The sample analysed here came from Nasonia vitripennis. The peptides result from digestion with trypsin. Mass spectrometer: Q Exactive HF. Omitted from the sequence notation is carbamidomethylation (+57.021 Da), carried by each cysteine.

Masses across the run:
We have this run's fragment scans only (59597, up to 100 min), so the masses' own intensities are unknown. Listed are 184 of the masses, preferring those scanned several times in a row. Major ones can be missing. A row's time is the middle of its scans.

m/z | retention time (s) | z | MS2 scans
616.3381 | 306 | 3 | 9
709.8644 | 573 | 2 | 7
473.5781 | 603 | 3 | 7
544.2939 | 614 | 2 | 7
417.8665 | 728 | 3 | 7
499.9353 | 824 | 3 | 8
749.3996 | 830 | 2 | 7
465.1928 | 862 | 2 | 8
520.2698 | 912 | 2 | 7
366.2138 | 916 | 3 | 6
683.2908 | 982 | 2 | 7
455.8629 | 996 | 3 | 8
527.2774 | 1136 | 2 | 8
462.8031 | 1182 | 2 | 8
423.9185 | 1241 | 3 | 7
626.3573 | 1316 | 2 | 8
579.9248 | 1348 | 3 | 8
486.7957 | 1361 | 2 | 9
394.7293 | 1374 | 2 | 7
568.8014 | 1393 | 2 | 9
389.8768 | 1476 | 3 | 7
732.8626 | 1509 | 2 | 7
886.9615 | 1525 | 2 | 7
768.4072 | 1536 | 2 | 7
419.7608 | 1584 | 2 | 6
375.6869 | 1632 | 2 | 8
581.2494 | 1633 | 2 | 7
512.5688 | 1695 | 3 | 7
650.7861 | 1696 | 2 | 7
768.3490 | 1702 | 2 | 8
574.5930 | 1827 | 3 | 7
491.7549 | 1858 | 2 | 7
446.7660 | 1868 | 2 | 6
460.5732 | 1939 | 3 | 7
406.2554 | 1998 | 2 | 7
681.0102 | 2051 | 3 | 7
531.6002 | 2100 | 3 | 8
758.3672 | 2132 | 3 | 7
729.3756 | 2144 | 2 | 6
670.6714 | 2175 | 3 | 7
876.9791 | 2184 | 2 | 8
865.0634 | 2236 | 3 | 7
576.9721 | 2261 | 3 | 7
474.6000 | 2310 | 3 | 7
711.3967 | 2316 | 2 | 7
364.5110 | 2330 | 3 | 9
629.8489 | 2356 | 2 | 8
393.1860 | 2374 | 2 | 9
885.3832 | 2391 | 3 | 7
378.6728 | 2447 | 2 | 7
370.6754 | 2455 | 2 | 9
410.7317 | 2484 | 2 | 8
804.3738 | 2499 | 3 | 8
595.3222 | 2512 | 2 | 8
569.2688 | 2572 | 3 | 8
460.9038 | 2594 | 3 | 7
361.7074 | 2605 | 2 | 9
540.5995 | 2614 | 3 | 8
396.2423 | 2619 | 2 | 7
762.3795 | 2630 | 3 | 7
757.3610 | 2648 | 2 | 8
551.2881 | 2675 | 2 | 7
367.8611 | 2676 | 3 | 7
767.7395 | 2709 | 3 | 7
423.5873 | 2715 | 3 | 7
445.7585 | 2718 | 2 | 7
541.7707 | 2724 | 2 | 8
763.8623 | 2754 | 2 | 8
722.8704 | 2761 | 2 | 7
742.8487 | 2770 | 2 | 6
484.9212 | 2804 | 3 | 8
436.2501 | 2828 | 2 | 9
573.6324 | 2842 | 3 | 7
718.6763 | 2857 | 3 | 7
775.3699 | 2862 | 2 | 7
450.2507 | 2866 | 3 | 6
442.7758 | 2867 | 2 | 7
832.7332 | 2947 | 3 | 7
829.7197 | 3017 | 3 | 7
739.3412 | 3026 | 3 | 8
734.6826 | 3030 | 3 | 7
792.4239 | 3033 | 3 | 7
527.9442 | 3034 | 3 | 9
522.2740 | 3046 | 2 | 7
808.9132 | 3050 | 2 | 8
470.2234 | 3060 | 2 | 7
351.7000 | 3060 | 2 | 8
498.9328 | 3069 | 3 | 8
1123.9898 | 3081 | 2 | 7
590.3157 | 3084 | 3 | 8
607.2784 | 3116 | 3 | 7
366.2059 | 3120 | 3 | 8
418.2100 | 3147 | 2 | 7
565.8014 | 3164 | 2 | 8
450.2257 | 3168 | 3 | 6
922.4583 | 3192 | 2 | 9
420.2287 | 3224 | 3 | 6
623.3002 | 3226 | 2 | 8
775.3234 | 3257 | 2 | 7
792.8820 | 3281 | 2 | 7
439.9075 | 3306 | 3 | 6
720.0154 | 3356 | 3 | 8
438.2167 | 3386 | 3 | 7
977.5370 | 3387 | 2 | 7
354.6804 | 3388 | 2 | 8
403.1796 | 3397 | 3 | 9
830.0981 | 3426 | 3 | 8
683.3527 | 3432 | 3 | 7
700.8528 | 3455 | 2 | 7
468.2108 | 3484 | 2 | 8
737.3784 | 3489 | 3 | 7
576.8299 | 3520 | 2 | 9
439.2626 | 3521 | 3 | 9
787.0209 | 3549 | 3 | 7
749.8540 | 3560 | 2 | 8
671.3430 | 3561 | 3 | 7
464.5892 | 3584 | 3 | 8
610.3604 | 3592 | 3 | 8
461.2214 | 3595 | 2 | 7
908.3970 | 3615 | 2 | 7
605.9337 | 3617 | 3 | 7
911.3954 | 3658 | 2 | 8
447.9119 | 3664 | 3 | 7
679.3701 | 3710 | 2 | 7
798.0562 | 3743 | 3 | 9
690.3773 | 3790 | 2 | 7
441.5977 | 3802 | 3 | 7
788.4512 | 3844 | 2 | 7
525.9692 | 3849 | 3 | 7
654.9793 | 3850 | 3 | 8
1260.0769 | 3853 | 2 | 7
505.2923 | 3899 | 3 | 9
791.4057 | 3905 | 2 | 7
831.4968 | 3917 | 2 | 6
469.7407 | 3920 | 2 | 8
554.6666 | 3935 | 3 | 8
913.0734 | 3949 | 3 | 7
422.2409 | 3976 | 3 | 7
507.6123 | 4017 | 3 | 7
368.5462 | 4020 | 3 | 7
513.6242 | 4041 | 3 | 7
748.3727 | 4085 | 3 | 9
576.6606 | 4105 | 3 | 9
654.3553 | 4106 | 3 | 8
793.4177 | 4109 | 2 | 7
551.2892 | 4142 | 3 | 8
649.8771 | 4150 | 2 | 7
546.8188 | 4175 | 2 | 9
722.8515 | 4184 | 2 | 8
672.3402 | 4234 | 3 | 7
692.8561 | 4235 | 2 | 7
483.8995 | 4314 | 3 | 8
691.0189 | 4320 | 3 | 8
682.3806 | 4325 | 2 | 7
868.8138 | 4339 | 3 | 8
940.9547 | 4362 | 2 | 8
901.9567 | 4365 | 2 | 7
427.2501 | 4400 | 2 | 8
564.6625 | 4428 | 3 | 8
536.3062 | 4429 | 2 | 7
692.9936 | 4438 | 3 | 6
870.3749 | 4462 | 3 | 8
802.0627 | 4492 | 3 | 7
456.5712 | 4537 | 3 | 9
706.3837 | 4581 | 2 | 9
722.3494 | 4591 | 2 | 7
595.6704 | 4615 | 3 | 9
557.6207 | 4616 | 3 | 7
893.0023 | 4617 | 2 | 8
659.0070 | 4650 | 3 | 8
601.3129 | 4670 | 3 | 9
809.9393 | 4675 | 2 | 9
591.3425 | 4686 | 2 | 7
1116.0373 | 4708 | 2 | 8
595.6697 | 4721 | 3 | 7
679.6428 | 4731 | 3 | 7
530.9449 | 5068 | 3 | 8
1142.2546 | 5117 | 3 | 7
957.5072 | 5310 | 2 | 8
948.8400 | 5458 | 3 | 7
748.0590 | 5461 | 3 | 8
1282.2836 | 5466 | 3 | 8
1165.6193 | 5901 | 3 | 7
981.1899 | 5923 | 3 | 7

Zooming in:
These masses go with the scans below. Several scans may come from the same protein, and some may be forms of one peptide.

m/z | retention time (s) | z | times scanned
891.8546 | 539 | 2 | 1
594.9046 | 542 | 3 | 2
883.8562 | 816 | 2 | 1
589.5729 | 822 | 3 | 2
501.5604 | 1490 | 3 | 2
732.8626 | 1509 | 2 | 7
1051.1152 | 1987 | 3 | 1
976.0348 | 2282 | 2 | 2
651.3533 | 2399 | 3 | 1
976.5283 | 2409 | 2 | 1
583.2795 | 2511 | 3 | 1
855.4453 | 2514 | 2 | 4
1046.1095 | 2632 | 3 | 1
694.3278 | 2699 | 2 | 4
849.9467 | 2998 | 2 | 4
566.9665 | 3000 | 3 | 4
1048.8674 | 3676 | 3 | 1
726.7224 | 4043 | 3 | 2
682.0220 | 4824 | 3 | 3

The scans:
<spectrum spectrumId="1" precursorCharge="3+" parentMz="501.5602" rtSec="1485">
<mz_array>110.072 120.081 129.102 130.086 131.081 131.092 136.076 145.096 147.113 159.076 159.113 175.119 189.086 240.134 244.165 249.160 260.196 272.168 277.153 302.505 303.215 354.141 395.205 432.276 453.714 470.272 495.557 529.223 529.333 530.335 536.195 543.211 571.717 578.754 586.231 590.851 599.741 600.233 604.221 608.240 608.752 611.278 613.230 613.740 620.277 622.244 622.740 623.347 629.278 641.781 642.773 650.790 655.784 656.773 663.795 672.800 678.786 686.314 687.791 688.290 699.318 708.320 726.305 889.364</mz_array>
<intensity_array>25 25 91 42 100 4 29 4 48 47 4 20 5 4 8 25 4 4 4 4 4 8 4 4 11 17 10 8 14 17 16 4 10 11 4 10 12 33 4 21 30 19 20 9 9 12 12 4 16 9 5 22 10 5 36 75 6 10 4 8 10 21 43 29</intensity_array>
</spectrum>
What it could be:
  SASTVSEGQGEATLK plus a calcium ion in place of two protons (+37.947 Da), site not determined (90%)
Protein: Apolipophorins (100120378, A0A7M7G5E8)
Peak identities: 129.102: y1-H2O, 130.086: y1-NH3, 131.081: a2, 147.113: y1, 159.076: b2, 260.196: y2, 432.276: y4, 495.557: p-H2O+++, 529.223: y10++, 578.754: y11++, 620.277: y12-H2O++, 629.278: y12++, 663.795: y13-H2O++, 672.800: y13++, 699.318: y14-H2O++, 708.320: y14++

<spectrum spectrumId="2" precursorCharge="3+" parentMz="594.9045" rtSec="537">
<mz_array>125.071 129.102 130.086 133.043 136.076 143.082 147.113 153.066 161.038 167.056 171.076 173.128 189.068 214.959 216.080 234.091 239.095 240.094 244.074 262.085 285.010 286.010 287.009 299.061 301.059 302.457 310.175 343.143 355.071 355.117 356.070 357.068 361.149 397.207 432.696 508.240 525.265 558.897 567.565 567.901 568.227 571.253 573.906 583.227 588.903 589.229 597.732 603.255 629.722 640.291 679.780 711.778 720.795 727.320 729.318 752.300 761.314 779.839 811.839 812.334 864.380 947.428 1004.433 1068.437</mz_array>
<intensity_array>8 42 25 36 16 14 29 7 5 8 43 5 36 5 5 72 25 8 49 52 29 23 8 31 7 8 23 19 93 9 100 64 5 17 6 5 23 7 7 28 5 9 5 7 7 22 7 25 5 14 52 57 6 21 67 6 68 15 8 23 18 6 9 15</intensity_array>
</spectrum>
What it could be:
  CTVGCHGM[Oxidation]HSDQSYK (99%)
Protein: Apolipophorins (100120378, A0A7M7G5E8)
Peak identities: 129.102: y1-H2O, 130.086: y1-NH3, 133.043: a1, 136.076: imm Y, 147.113: y1, 234.091: a2, 244.074: b2-H2O, 262.085: b2, 310.175: y2, 343.143: b3-H2O, 355.117: int GCH, 361.149: b3, 397.207: y3, 432.696: y7++, 508.240: y4-NH3, 525.265: y4, 571.253: y10-CH4SO++, 588.903: p-H2O+++, 589.229: p-NH3+++, 603.255: y10++, 629.722: b11++, 640.291: y5, 679.780: y12-CH4SO++, 711.778: y12++, 727.320: y6, 729.318: y13-CH4SO++, 752.300: y13-H2O++, 761.314: y13++, 779.839: y14-CH4SO++, 811.839: y14++, 864.380: y7, 1068.437: y9

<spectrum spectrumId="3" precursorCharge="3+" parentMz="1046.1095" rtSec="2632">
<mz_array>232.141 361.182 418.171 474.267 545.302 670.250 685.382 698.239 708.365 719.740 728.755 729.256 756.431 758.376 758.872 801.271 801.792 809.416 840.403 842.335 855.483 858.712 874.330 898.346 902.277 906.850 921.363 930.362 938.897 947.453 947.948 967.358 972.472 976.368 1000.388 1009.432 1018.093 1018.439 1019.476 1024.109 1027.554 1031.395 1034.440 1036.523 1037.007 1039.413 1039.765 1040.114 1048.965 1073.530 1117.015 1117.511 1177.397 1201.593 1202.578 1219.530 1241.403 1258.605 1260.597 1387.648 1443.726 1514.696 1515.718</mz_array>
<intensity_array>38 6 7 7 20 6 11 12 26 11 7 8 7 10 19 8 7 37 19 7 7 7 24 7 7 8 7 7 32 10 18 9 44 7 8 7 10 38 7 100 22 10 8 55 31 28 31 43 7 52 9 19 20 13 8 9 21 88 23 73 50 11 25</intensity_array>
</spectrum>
What it could be:
  CTVGCHGMHSDQ[Deamidated]SYKEGQTYTYALEGR (85%)
  CTVGCHGMHSDQSYKEGQTYTYALEGR isolated at M+1 (5%)
Protein: Apolipophorins (100120378, A0A7M7G5E8)
Peak identities (first sequence): 232.141: y2, 361.182: y3, 418.171: b4, 474.267: y4, 545.302: y5, 708.365: y6, 758.376: y13++, 809.416: y7, 947.948: y16++, 972.472: y8, 1040.114: p-H2O+++, 1048.965: y18++, 1073.530: y9, 1117.511: y19++, 1201.593: y10, 1258.605: y11, 1387.648: y12, 1515.718: y13

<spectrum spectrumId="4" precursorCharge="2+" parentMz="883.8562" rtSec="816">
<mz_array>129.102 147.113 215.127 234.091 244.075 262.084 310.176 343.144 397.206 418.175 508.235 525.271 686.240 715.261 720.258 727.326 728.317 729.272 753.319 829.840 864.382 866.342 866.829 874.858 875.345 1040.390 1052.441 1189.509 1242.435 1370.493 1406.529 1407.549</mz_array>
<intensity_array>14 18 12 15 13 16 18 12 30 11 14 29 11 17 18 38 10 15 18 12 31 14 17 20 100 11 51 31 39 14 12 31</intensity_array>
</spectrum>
Compared with scan 2, the neutral mass is about 15.99 Da lighter. Recurring here: scan 2's b2, y1, y2, y3, y4, y6 and y7. Moved by the same mass, divided by the ion's charge: that scan's y9 to 1052.441, y13++ to 753.319.
What it could be:
  CTVGCHGMHSDQSYK (99%)
Protein: Apolipophorins (100120378, A0A7M7G5E8)
Peak identities: 129.102: y1-H2O, 147.113: y1, 234.091: a2, 244.075: b2-H2O, 262.084: b2, 310.176: y2, 343.144: b3-H2O, 397.206: y3, 418.175: b4, 508.235: y4-NH3, 525.271: y4, 715.261: b6, 720.258: b13-H2O++, 727.326: y6, 729.272: b13++, 753.319: y13++, 864.382: y7, 874.858: p-H2O++, 875.345: p-NH3++, 1040.390: b9, 1052.441: y9, 1189.509: y10, 1242.435: b11, 1370.493: b12

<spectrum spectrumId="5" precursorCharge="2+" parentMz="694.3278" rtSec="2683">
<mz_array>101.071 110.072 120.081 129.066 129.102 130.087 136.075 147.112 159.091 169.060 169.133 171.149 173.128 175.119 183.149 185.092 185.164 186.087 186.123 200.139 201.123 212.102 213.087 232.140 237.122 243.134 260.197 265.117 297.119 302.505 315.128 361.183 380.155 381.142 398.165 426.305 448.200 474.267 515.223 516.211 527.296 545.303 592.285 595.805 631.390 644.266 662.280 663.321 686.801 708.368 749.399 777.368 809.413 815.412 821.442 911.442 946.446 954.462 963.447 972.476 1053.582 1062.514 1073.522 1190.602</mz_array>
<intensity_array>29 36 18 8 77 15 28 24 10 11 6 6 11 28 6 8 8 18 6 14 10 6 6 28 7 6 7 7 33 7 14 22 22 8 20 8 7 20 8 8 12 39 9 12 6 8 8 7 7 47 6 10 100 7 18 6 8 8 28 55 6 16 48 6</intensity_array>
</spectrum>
Compared with scan 3, this peptide measures about 1748.67 Da lighter. Recurring here: that scan's y2, y3, y4, y5, y6, y7, y8 and y9.
What it could be:
  EGQTYTYALEGR (99%)
Protein: Apolipophorins (100120378, A0A7M7G5E8)
Peak identities: 101.071: imm Q, 136.075: imm Y, 169.060: b2-H2O, 175.119: y1, 186.087: int GQ, 232.140: y2, 237.122: int TY-CO, 243.134: int LE, 265.117: int TY, 297.119: b3-H2O, 315.128: b3, 361.183: y3, 398.165: b4-H2O, 474.267: y4, 527.296: y5-H2O, 545.303: y5, 592.285: y10-H2O++, 662.280: b6-H2O, 708.368: y6, 809.413: y7, 954.462: y8-H2O, 972.476: y8, 1073.522: y9

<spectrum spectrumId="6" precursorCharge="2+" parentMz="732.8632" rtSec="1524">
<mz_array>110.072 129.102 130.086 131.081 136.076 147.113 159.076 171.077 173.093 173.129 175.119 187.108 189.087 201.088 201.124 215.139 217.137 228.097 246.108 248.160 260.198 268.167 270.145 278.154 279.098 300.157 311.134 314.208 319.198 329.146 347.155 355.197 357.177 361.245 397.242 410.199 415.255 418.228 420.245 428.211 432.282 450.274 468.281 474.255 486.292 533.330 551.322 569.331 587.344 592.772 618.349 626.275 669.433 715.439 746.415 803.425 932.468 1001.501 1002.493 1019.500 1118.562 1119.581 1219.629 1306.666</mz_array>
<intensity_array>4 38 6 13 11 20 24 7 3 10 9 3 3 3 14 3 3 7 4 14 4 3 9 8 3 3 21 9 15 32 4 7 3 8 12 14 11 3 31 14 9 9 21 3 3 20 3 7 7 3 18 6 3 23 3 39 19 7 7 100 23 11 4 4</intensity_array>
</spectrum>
Relative to scan 1, the neutral mass is about 37.95 Da lighter. Recurring here: scan 1's b2, y1, y2 and y4.
What it could be:
  SASTVSEGQGEATLK (99%)
Protein: Apolipophorins (100120378, A0A7M7G5E8)
Peak identities: 129.102: y1-H2O, 130.086: y1-NH3, 131.081: a2, 147.113: y1, 159.076: b2, 171.077: int ST-H2O, 173.093: int AT, 173.129: int TV-CO, 187.108: int VS, 189.087: int ST, 201.088: int EA, 201.124: int TV, 215.139: int TL, 228.097: b3-H2O, 246.108: b3, 260.198: y2, 329.146: b4-H2O, 347.155: b4, 361.245: y3, 415.255: y4-NH3, 428.211: b5-H2O, 432.282: y4, 618.349: y6, 803.425: y8, 932.468: y9, 1001.501: y10-H2O, 1019.500: y10, 1118.562: y11, 1219.629: y12, 1306.666: y13

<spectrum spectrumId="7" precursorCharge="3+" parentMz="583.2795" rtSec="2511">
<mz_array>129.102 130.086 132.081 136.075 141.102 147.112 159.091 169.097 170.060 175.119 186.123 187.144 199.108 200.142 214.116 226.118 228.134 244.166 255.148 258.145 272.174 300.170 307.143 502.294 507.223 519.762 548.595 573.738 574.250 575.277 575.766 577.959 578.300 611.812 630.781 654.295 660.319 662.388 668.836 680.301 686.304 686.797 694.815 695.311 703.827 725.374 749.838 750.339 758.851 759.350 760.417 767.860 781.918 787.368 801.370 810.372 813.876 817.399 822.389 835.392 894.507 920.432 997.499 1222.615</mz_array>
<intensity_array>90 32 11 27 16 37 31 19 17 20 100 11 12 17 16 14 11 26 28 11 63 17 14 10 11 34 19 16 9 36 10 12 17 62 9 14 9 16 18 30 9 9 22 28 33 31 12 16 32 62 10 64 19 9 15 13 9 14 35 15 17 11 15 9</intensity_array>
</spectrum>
What it could be:
  NVQVNGAAVPQQDLEK with a calcium ion in place of two protons (+37.947 Da) (unlocalised) (40%)
  something unlisted (60%)
Protein: Apolipophorins (100120378, A0A7M7G5E8), if the peptide is right
Peak identities: 129.102: y1-H2O, 130.086: y1-NH3, 147.112: y1, 186.123: a2, 214.116: b2, 258.145: y2-H2O, 654.295: y12++, 694.815: y13-H2O++, 695.311: y13-NH3++, 703.827: y13++, 758.851: y14-H2O++, 759.350: y14-NH3++, 767.860: y14++, 817.399: y15++

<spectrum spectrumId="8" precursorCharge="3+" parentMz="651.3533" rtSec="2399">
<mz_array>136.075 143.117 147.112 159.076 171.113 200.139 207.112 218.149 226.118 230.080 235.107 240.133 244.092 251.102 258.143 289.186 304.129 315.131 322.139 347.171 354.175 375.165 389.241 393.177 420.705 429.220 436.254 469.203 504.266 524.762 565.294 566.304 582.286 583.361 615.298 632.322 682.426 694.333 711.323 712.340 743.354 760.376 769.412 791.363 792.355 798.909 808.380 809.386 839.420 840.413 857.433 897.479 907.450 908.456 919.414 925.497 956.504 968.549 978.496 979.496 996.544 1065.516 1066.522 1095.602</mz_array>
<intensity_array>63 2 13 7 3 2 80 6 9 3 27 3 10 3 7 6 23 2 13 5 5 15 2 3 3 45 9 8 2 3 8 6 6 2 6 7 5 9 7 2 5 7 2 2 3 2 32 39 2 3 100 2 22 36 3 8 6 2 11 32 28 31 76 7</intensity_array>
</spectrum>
What it could be:
  LKNVQVN[Deamidated]GAAVPQQDLEK (95%)
Protein: Apolipophorins (100120378, A0A7M7G5E8)
Peak identities: 147.112: y1, 244.092: int N[Deamidated]GA, 258.143: y2-H2O, 315.131: int N[Deamidated]GAA, 354.175: int PQQ, 389.241: y3, 420.705: y7-NH3++, 429.220: y7++, 469.203: int PQQD, 504.266: y4, 582.286: int PQQDL, 583.361: b5, 615.298: y5-NH3, 632.322: y5, 682.426: b6, 743.354: y6-NH3, 760.376: y6, 798.909: y15++, 839.420: y7-H2O, 840.413: y7-NH3, 857.433: y7, 925.497: b9, 956.504: y8, 968.549: a10, 996.544: b10, 1095.602: b11

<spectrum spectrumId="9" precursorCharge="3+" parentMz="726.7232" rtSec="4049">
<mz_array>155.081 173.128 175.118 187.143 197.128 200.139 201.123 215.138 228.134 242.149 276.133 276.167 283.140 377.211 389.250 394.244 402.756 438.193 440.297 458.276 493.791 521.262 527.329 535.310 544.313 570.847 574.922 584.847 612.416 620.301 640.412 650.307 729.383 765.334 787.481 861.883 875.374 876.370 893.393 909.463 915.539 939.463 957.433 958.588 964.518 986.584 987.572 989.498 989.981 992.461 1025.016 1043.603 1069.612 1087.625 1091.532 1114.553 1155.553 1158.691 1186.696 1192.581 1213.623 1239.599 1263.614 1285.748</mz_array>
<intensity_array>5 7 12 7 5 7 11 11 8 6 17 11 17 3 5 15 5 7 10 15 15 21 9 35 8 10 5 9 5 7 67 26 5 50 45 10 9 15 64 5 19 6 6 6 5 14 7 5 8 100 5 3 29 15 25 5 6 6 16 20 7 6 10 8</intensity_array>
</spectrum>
What it could be:
  RAVISLFQATVVQDEGSTTR (99%)
Protein: Apolipophorins (100120378, A0A7M7G5E8)
Peak identities: 173.128: int IS-CO, 175.118: y1, 200.139: int VQ-CO, 201.123: int IS, 228.134: int VQ, 276.133: int FQ, 276.167: y2, 377.211: y3, 394.244: b7++, 438.193: y8-H2O++, 440.297: b4, 458.276: b8++, 493.791: b9++, 521.262: y5, 527.329: b5, 535.310: b10-H2O++, 544.313: b10++, 584.847: b11-H2O++, 612.416: a6, 640.412: b6, 650.307: y6, 765.334: y7, 787.481: b7, 875.374: y8-H2O, 876.370: y8-NH3, 893.393: y8, 915.539: b8, 986.584: b9, 992.461: y9, 1069.612: b10-H2O, 1087.625: b10, 1091.532: y10, 1158.691: a11, 1186.696: b11, 1192.581: y11, 1263.614: y12, 1285.748: b12

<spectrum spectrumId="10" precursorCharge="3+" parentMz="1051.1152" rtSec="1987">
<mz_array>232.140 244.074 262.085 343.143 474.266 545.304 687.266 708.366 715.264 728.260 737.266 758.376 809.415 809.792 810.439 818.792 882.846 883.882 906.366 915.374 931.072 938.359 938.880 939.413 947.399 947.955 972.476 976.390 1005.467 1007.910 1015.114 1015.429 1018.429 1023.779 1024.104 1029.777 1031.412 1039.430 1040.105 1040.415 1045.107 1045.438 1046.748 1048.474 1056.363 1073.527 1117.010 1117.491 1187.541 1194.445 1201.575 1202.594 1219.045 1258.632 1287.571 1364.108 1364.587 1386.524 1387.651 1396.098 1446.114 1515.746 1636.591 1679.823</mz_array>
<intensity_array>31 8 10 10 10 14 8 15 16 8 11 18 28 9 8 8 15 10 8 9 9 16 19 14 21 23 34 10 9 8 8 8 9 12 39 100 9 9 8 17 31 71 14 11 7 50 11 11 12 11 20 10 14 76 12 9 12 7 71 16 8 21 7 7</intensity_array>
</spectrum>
Compared with scan 2, the neutral mass is about 1368.63 Da heavier. Shared peaks include that scan's b2. Shifted by that mass, divided by the ion's charge: scan 2's y1 to 1515.746 (y13 here), y7++ to 1117.010 (y19++ here), y10++ to 1287.571 (y22++ here).
What it could be:
  CTVGCHGM[Oxidation]HSDQSYKEGQTYTYALEGR (98%)
Protein: Apolipophorins (100120378, A0A7M7G5E8)
Peak identities: 232.140: y2, 244.074: b2-H2O, 262.085: b2, 343.143: b3-H2O, 474.266: y4, 545.304: y5, 687.266: a6, 708.366: y6, 715.264: b6, 728.260: b13-H2O++, 737.266: b13++, 758.376: y13++, 809.415: y7, 809.792: b14-H2O++, 818.792: b14++, 882.846: b15++, 938.359: b16-H2O++, 972.476: y8, 1029.777: p-CH4SO+++, 1045.107: p-H2O+++, 1045.438: p-NH3+++, 1048.474: y18++, 1073.527: y9, 1117.010: y19++, 1194.445: b11-CH4SO, 1201.575: y10, 1219.045: y21++, 1287.571: y22++, 1387.651: y12, 1515.746: y13, 1636.591: b14

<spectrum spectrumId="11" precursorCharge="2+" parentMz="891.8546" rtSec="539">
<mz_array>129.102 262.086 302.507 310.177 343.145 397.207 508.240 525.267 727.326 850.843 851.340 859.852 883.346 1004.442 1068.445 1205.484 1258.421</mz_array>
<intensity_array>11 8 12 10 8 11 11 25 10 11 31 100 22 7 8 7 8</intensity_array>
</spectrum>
Same neutral mass as scan 2, in a different charge state and at about the same time. The peaks in common include that scan's b2, y2, y3, y4, y6 and y9.
What it could be:
  CTVGCHGM[Oxidation]HSDQSYK (99%)
Protein: Apolipophorins (100120378, A0A7M7G5E8)
Peak identities: 129.102: y1-H2O, 262.086: b2, 310.177: y2, 343.145: b3-H2O, 397.207: y3, 508.240: y4-NH3, 525.267: y4, 727.326: y6, 859.852: p-CH4SO++, 883.346: p-NH3++, 1004.442: y9-CH4SO, 1068.445: y9, 1205.484: y10, 1258.421: b11

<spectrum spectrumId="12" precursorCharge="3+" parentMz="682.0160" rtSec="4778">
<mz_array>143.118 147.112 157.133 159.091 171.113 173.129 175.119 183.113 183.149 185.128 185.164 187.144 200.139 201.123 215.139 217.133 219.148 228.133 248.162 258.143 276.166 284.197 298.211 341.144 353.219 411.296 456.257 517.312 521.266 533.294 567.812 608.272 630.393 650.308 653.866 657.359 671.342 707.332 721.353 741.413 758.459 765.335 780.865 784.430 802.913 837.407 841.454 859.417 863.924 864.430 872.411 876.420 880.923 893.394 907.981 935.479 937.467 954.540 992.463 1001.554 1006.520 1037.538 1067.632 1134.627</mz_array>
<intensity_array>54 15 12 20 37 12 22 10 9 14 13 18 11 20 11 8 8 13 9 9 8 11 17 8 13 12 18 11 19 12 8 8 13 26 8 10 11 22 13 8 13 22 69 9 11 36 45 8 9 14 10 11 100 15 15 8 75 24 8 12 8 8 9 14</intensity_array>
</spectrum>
What it could be: unassigned

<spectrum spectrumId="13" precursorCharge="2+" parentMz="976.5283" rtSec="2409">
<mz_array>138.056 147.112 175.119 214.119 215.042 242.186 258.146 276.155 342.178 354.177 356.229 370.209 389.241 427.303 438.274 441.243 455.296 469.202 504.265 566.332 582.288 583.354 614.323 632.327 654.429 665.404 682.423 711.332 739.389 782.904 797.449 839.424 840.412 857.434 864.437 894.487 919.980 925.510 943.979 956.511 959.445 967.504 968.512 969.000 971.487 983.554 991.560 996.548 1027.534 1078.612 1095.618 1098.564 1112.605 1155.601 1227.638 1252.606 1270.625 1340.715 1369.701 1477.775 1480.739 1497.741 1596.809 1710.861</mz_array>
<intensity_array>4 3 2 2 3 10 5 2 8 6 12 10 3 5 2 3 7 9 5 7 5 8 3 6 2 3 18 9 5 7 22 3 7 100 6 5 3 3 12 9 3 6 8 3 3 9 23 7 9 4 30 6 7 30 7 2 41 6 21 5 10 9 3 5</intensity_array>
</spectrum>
The same neutral mass as scan 8, in a different charge state and at about the same time. Recurring here: scan 8's b10, b11, y1, y3, y4, y5, y7 and y8.
What it could be:
  LKNVQVN[Deamidated]GAAVPQQDLEK (99%)
Protein: Apolipophorins (100120378, A0A7M7G5E8)
Peak identities: 147.112: y1, 214.119: int NV, 242.186: b2, 258.146: y2-H2O, 276.155: y2, 342.178: int NVQ, 354.177: int PQQ, 356.229: b3, 389.241: y3, 427.303: a4, 438.274: b4-NH3, 441.243: int NVQV, 455.296: b4, 469.202: int PQQD, 504.265: y4, 566.332: b5-NH3, 582.288: int PQQDL, 583.354: b5, 632.327: y5, 654.429: a6, 665.404: b6-NH3, 682.423: b6, 711.332: int PQQDLE, 797.449: b7, 839.424: y7-H2O, 840.412: y7-NH3, 857.434: y7, 919.980: y17++, 925.510: b9, 956.511: y8, 996.548: b10, 1027.534: y9, 1095.618: b11, 1098.564: y10, 1155.601: y11, 1252.606: y12-H2O, 1270.625: y12, 1369.701: y13, 1480.739: y14-NH3, 1497.741: y14, 1596.809: y15, 1710.861: y16

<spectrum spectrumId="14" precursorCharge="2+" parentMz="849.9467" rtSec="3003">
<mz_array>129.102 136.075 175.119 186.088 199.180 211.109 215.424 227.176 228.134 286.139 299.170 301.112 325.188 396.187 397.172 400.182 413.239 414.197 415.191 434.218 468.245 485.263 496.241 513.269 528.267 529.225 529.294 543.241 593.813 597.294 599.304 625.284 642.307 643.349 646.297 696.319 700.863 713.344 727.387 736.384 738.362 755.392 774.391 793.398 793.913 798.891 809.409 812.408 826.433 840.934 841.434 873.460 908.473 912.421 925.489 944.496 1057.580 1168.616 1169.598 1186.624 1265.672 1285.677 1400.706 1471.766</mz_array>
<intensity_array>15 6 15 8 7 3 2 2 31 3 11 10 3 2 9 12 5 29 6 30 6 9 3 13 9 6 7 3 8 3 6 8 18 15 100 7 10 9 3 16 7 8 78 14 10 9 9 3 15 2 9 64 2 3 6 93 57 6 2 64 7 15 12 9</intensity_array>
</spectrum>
What it could be:
  LNADVELAVKPDCVR (99%)
Protein: Apolipophorins (100120378, A0A7M7G5E8)
Peak identities: 175.119: y1, 186.088: int NA, 211.109: b2-NH3, 228.134: b2, 286.139: int ADV, 299.170: b3, 301.112: int NAD, 396.187: b4-H2O, 397.172: b4-NH3, 400.182: int NADV, 413.239: int VELA, 414.197: b4, 434.218: y3, 496.241: b5-NH3, 513.269: b5, 529.294: y9++, 593.813: y10++, 625.284: b6-NH3, 642.307: b6, 643.349: y11++, 646.297: y5, 700.863: y12++, 736.384: y13++, 738.362: b7-NH3, 755.392: b7, 774.391: y6, 793.398: y14++, 809.409: b8-NH3, 826.433: b8, 840.934: p-H2O++, 841.434: p-NH3++, 873.460: y7, 908.473: b9-NH3, 925.489: b9, 944.496: y8, 1057.580: y9, 1168.616: y10-H2O, 1169.598: y10-NH3, 1186.624: y10, 1265.672: b12, 1400.706: y12, 1471.766: y13

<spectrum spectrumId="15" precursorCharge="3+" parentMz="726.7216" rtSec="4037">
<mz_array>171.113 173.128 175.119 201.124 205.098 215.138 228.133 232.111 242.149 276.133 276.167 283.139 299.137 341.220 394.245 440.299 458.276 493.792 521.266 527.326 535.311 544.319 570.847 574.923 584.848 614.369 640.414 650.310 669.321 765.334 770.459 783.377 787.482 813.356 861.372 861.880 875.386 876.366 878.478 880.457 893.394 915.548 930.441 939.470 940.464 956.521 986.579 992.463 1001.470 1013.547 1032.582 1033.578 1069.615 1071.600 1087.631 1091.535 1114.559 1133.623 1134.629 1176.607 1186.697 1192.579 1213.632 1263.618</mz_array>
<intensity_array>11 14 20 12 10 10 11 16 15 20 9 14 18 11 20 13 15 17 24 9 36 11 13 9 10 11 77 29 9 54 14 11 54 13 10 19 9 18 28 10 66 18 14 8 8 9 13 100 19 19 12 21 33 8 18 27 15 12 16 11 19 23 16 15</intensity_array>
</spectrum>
The same precursor as scan 9 and at about the same time. Recurring here: that scan's y5, y6, y7, y8, y9, y10, y11 and y12.
What it could be:
  RAVISLFQATVVQDEGSTTR (99%)
Protein: Apolipophorins (100120378, A0A7M7G5E8)
Peak identities: 171.113: int AV, 173.128: int IS-CO, 175.119: y1, 201.124: int IS, 228.133: int VQ, 276.133: int FQ, 276.167: y2, 394.245: b7++, 440.299: b4, 458.276: b8++, 493.792: b9++, 521.266: y5, 527.326: b5, 535.311: b10-H2O++, 544.319: b10++, 584.848: b11-H2O++, 640.414: b6, 650.310: y6, 765.334: y7, 770.459: b7-NH3, 787.482: b7, 875.386: y8-H2O, 876.366: y8-NH3, 893.394: y8, 915.548: b8, 986.579: b9, 992.463: y9, 1069.615: b10-H2O, 1087.631: b10, 1091.535: y10, 1186.697: b11, 1192.579: y11, 1263.618: y12

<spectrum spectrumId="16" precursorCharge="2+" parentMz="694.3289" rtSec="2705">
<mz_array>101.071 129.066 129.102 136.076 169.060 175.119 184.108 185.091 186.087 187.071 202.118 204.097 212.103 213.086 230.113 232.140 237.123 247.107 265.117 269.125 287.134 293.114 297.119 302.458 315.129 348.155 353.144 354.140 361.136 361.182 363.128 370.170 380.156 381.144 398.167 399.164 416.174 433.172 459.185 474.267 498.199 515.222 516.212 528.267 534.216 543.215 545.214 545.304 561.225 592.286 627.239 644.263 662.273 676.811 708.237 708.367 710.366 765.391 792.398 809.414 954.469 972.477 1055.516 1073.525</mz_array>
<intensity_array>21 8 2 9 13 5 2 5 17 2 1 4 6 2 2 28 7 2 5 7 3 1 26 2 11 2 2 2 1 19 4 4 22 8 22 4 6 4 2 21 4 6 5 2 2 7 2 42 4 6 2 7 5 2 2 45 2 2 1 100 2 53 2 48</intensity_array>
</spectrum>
The same precursor as scan 5 and at about the same time. Recurring here: that scan's y2, y3, y4, y5, y6, y7, y8 and y9.
What it could be:
  EGQTYTYALEGR (99%)
Protein: Apolipophorins (100120378, A0A7M7G5E8)
Peak identities: 101.071: imm Q, 136.076: imm Y, 169.060: b2-H2O, 175.119: y1, 186.087: int GQ, 187.071: b2, 202.118: int QT-CO, 212.103: int QT-H2O, 230.113: int QT, 232.140: y2, 237.123: int TY-CO, 247.107: int TY-H2O, 265.117: int TY, 287.134: a3, 297.119: b3-H2O, 315.129: b3, 361.182: y3, 398.167: b4-H2O, 416.174: b4, 474.267: y4, 545.304: y5, 561.225: b5-H2O, 592.286: y10-H2O++, 662.273: b6-H2O, 708.367: y6, 809.414: y7, 954.469: y8-H2O, 972.477: y8, 1055.516: y9-H2O, 1073.525: y9

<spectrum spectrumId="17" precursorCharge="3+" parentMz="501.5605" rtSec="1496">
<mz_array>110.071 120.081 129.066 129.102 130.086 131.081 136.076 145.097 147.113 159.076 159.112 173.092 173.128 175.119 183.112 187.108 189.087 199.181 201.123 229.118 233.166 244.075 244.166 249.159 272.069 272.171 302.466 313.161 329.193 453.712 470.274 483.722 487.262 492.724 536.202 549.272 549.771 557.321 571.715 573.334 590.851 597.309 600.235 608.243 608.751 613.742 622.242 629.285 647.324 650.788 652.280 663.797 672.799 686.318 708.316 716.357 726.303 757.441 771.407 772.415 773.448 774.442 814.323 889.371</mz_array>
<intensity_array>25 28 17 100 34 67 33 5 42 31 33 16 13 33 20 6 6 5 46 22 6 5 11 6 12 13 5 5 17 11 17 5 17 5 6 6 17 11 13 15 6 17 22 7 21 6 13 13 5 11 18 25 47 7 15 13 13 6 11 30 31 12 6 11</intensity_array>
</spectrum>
What it could be:
  SASTVSEGQGEATLK plus a calcium ion in place of two protons (+37.947 Da), site not determined (40%)
  something unlisted (60%)
Protein: Apolipophorins (100120378, A0A7M7G5E8), if the peptide is right
Peak identities: 129.102: y1-H2O, 130.086: y1-NH3, 131.081: a2, 147.113: y1, 159.076: b2, 629.285: y12++, 663.797: y13-H2O++, 672.799: y13++, 708.316: y14++

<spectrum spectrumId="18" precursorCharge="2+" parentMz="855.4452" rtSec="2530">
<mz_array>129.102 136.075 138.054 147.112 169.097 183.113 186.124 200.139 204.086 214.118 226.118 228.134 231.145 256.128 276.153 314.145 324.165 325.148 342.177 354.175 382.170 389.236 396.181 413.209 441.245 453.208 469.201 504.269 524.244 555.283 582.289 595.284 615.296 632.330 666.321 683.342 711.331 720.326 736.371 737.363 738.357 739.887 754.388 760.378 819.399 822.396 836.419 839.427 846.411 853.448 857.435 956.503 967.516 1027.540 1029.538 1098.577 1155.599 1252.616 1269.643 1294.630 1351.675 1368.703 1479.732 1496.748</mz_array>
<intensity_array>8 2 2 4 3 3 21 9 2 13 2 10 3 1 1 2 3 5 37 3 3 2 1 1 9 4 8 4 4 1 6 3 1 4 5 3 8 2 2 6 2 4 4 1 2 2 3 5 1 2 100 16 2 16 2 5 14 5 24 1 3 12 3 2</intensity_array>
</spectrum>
Against scan 8, the neutral mass is about 242.16 Da lighter. The peaks in common include that scan's y1, y3, y4, y5, y6, y7 and y8. Shifted by that mass: that scan's b9 to 683.342 (b7 here), b10 to 754.388 (b8 here), b11 to 853.448 (b9 here).
What it could be:
  NVQVNGAAVPQQDLEK (99%)
Protein: Apolipophorins (100120378, A0A7M7G5E8)
Peak identities: 129.102: y1-H2O, 147.112: y1, 186.124: a2, 200.139: int VQ-CO, 214.118: b2, 226.118: int PQ, 228.134: int VQ, 276.153: y2, 314.145: int NGAA, 324.165: b3-H2O, 325.148: b3-NH3, 342.177: b3, 354.175: int PQQ, 389.236: y3, 441.245: b4, 469.201: int PQQD, 504.269: y4, 555.283: b5, 582.289: int PQQDL, 595.284: b6-NH3, 615.296: y5-NH3, 632.330: y5, 666.321: b7-NH3, 683.342: b7, 711.331: int PQQDLE, 736.371: b8-H2O, 737.363: b8-NH3, 739.887: y14-H2O++, 754.388: b8, 760.378: y6, 836.419: b9-NH3, 839.427: y7-H2O, 853.448: b9, 857.435: y7, 956.503: y8, 1027.540: y9, 1098.577: y10, 1155.599: y11, 1252.616: y12-NH3, 1269.643: y12, 1351.675: y13-NH3, 1368.703: y13, 1479.732: y14-NH3, 1496.748: y14

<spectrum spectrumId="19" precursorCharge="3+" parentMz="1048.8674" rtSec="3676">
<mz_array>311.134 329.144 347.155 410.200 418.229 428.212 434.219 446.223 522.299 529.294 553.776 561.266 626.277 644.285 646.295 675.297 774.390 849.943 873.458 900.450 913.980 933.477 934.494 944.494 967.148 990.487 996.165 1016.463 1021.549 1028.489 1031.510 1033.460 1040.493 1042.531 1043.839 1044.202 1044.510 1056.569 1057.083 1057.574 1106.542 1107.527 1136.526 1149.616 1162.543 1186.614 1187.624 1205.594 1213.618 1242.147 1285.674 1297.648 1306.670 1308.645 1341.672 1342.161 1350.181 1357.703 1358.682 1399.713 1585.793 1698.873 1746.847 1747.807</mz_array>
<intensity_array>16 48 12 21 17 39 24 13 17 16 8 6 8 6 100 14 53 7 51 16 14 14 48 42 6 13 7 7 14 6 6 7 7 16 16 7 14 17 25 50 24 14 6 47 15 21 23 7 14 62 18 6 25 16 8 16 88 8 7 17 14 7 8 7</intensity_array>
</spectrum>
Compared with scan 14, the neutral mass is about 1445.70 Da heavier. Recurring here: scan 14's y3, y5, y6, y7, y8, y9, y9++ and y10.
What it could be:
  SASTVSEGQGEATLKLNADVELAVKPDCVR (99%)
Protein: Apolipophorins (100120378, A0A7M7G5E8)
Peak identities: 329.144: b4-H2O, 347.155: b4, 418.229: a5, 428.212: b5-H2O, 434.219: y3, 446.223: b5, 529.294: y9++, 644.285: b7-H2O, 646.295: y5, 774.390: y6, 849.943: y15++, 873.458: y7, 913.980: y16++, 944.494: y8, 1044.510: b21++, 1056.569: y19++, 1057.574: y9, 1149.616: y21++, 1186.614: y10, 1187.624: y10 M+1, 1213.618: y22++, 1242.147: y23++, 1285.674: y11, 1297.648: y24-H2O++, 1306.670: y24++, 1341.672: y25-NH3++, 1350.181: y25++, 1399.713: y26++, 1585.793: y14, 1698.873: y15

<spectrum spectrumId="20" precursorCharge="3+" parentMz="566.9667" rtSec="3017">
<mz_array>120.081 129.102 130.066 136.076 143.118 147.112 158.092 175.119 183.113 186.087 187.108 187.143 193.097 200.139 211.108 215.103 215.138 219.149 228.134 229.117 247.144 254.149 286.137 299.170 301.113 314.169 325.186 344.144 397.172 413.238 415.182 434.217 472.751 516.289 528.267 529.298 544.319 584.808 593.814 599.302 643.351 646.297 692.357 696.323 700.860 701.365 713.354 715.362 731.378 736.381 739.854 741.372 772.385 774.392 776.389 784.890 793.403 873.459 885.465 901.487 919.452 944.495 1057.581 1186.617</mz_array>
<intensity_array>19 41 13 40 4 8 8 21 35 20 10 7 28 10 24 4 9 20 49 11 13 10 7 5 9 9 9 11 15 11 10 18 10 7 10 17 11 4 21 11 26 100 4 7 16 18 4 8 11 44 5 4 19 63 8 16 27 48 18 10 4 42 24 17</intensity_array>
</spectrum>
The same neutral mass as scan 14, in a different charge state and at about the same time. Shared peaks include that scan's y9, y9++, y10, y10++, y11++, y12++, y13++ and y14++.
What it could be:
  LNADVELAVKPDCVR (99%)
Protein: Apolipophorins (100120378, A0A7M7G5E8)
Peak identities: 158.092: y1-NH3, 175.119: y1, 186.087: int NA, 187.108: int DV-CO, 200.139: a2, 211.108: b2-NH3, 215.103: int DV, 228.134: b2, 229.117: int VE, 286.137: int ADV, 299.170: b3, 301.113: int NAD, 314.169: int ELA, 344.144: int DVE, 397.172: b4-NH3, 413.238: int VELA, 415.182: int ADVE, 434.217: y3, 472.751: y8++, 529.298: y9++, 584.808: y10-H2O++, 593.814: y10++, 643.351: y11++, 646.297: y5, 700.860: y12++, 701.365: y12++ M+1, 713.354: b13++, 736.381: y13++, 774.392: y6, 784.890: y14-NH3++, 793.403: y14++, 873.459: y7, 944.495: y8, 1057.581: y9, 1186.617: y10

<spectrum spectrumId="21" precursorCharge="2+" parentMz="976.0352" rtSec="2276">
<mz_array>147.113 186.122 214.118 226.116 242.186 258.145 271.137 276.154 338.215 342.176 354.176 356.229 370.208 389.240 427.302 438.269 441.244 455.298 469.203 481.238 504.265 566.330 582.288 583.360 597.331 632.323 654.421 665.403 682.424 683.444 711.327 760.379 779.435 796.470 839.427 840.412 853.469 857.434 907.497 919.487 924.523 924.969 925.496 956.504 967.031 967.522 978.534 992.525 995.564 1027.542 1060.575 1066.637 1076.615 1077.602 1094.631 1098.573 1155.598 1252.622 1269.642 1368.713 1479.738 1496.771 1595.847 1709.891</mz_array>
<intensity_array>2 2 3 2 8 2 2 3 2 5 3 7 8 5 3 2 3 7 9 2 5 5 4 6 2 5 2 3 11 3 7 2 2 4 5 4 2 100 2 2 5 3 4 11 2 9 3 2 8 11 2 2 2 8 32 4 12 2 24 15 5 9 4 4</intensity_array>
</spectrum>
Compared with scan 8, this peptide measures about 0.98 Da lighter. The peaks in common include scan 8's b6, y1, y3, y4, y5, y6, y7 and y8. Moved by the same mass: scan 8's b9 to 924.523, b10 to 995.564, b11 to 1094.631.
What it could be:
  LKNVQVNGAAVPQQDLEK (99%)
Protein: Apolipophorins (100120378, A0A7M7G5E8)
Peak identities: 147.113: y1, 186.122: int NV-CO, 214.118: int NV, 226.116: int PQ, 242.186: b2, 258.145: y2-H2O, 276.154: y2, 338.215: b3-H2O, 342.176: int NVQ, 354.176: int PQQ, 356.229: b3, 389.240: y3, 427.302: a4, 438.269: b4-NH3, 441.244: int NVQV, 455.298: b4, 469.203: int PQQD, 504.265: y4, 566.330: b5-NH3, 582.288: int PQQDL, 583.360: b5, 632.323: y5, 665.403: b6-NH3, 682.424: b6, 711.327: int PQQDLE, 760.379: y6, 779.435: b7-NH3, 796.470: b7, 839.427: y7-H2O, 840.412: y7-NH3, 857.434: y7, 907.497: b9-NH3, 919.487: y17++, 924.523: b9, 956.504: y8, 967.031: p-H2O++, 967.522: p-NH3++, 978.534: b10-NH3, 995.564: b10, 1027.542: y9, 1066.637: a11, 1076.615: b11-H2O, 1077.602: b11-NH3, 1094.631: b11, 1098.573: y10, 1155.598: y11, 1252.622: y12-NH3, 1269.642: y12, 1368.713: y13, 1479.738: y14-NH3, 1496.771: y14, 1595.847: y15, 1709.891: y16

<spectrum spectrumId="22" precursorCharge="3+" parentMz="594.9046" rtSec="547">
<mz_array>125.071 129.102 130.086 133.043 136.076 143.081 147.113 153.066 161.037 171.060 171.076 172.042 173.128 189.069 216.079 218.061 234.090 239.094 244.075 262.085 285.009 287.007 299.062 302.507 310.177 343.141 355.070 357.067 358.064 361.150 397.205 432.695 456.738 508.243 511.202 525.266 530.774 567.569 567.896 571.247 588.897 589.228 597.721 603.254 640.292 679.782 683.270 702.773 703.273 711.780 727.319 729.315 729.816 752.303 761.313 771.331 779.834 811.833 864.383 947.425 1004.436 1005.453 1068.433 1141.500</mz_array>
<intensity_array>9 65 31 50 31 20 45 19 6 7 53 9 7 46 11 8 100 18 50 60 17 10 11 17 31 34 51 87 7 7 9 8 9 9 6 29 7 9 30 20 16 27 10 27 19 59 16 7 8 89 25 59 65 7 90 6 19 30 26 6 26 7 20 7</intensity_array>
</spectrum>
The same precursor as scan 2 and at about the same time. Shared peaks include that scan's y6, y7, y7++, y9, y10++, y12++, y13++ and y14++.
What it could be:
  CTVGCHGM[Oxidation]HSDQSYK (99%)
Protein: Apolipophorins (100120378, A0A7M7G5E8)
Peak identities: 129.102: y1-H2O, 130.086: y1-NH3, 133.043: a1, 136.076: imm Y, 147.113: y1, 218.061: int GC, 234.090: a2, 244.075: b2-H2O, 262.085: b2, 310.177: y2, 343.141: b3-H2O, 361.150: b3, 397.205: y3, 432.695: y7++, 508.243: y4-NH3, 525.266: y4, 588.897: p-H2O+++, 589.228: p-NH3+++, 603.254: y10++, 640.292: y5, 679.782: y12-CH4SO++, 683.270: y11++, 702.773: y12-H2O++, 703.273: y12-NH3++, 711.780: y12++, 727.319: y6, 729.315: y13-CH4SO++, 729.816: y13-CH4SO++ M+1, 752.303: y13-H2O++, 761.313: y13++, 779.834: y14-CH4SO++, 811.833: y14++, 864.383: y7, 947.425: y8-CH4SO, 1004.436: y9-CH4SO, 1068.433: y9, 1141.500: y10-CH4SO

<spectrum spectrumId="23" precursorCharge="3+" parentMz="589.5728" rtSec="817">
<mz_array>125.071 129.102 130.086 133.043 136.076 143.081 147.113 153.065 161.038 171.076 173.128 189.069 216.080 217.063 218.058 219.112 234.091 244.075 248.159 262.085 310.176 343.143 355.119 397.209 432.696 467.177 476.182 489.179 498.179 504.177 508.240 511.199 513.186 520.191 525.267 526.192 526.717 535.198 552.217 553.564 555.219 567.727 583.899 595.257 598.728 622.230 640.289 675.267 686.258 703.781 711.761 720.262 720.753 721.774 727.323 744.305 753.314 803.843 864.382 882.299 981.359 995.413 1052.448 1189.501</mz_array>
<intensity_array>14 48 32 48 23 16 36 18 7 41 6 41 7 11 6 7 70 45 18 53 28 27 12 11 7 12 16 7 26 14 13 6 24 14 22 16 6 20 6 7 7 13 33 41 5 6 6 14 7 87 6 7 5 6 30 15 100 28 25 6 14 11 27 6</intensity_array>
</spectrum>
Same neutral mass as scan 4, in a different charge state and at about the same time. Recurring here: scan 4's y2, y3, y4, y6, y7, y9, y10 and y13++.
What it could be:
  CTVGCHGMHSDQSYK (99%)
Protein: Apolipophorins (100120378, A0A7M7G5E8)
Peak identities: 129.102: y1-H2O, 130.086: y1-NH3, 133.043: a1, 136.076: imm Y, 147.113: y1, 189.069: int GM, 218.058: int GC, 234.091: a2, 244.075: b2-H2O, 262.085: b2, 310.176: y2, 343.143: b3-H2O, 355.119: int GCH, 397.209: y3, 432.696: y7++, 508.240: y4-NH3, 525.267: y4, 583.899: p-NH3+++, 595.257: y10++, 640.289: y5, 675.267: y11++, 703.781: y12++, 720.262: b13-H2O++, 720.753: b13-NH3++, 727.323: y6, 744.305: y13-H2O++, 753.314: y13++, 803.843: y14++, 864.382: y7, 995.413: y8, 1052.448: y9, 1189.501: y10

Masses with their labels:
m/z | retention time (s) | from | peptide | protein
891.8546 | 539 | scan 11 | CTVGCHGM[Oxidation]HSDQSYK | Apolipophorins (A0A7M7G5E8)
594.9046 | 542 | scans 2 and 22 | CTVGCHGM[Oxidation]HSDQSYK | Apolipophorins (A0A7M7G5E8)
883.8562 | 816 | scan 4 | CTVGCHGMHSDQSYK | Apolipophorins (A0A7M7G5E8)
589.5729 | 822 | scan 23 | CTVGCHGMHSDQSYK | Apolipophorins (A0A7M7G5E8)
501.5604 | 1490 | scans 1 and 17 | SASTVSEGQGEATLK, carrying a calcium ion in place of two protons (+37.947 Da) at an undetermined site | Apolipophorins (A0A7M7G5E8)
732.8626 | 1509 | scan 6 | SASTVSEGQGEATLK | Apolipophorins (A0A7M7G5E8)
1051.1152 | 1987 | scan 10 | CTVGCHGM[Oxidation]HSDQSYKEGQTYTYALEGR | Apolipophorins (A0A7M7G5E8)
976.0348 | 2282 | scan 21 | LKNVQVNGAAVPQQDLEK | Apolipophorins (A0A7M7G5E8)
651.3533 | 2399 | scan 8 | LKNVQVN[Deamidated]GAAVPQQDLEK | Apolipophorins (A0A7M7G5E8)
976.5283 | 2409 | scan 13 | LKNVQVN[Deamidated]GAAVPQQDLEK | Apolipophorins (A0A7M7G5E8)
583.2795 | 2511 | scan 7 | NVQVNGAAVPQQDLEK + a calcium ion in place of two protons (+37.947 Da) (site open) (only a guess) | Apolipophorins (A0A7M7G5E8), if the peptide is right
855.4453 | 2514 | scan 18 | NVQVNGAAVPQQDLEK | Apolipophorins (A0A7M7G5E8)
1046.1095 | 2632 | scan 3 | CTVGCHGMHSDQ[Deamidated]SYKEGQTYTYALEGR | Apolipophorins (A0A7M7G5E8)
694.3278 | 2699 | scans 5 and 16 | EGQTYTYALEGR | Apolipophorins (A0A7M7G5E8)
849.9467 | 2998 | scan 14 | LNADVELAVKPDCVR | Apolipophorins (A0A7M7G5E8)
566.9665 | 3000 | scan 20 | LNADVELAVKPDCVR | Apolipophorins (A0A7M7G5E8)
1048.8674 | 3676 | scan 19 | SASTVSEGQGEATLKLNADVELAVKPDCVR | Apolipophorins (A0A7M7G5E8)
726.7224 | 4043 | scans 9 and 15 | RAVISLFQATVVQDEGSTTR | Apolipophorins (A0A7M7G5E8)
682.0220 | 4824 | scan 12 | no label | -

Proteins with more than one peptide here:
- Scans 1, 2, 3, 4, 5, 6, 8, 9, 10, 11, 13, 14, 15, 16, 18, 19, 20, 21, 22 and 23: 9 peptides of Apolipophorins (100120378, A0A7M7G5E8). These scans cover residues 29-85, 89-106 and 137-156 of its 3385 residues. Scans 7 and 17 may belong here too.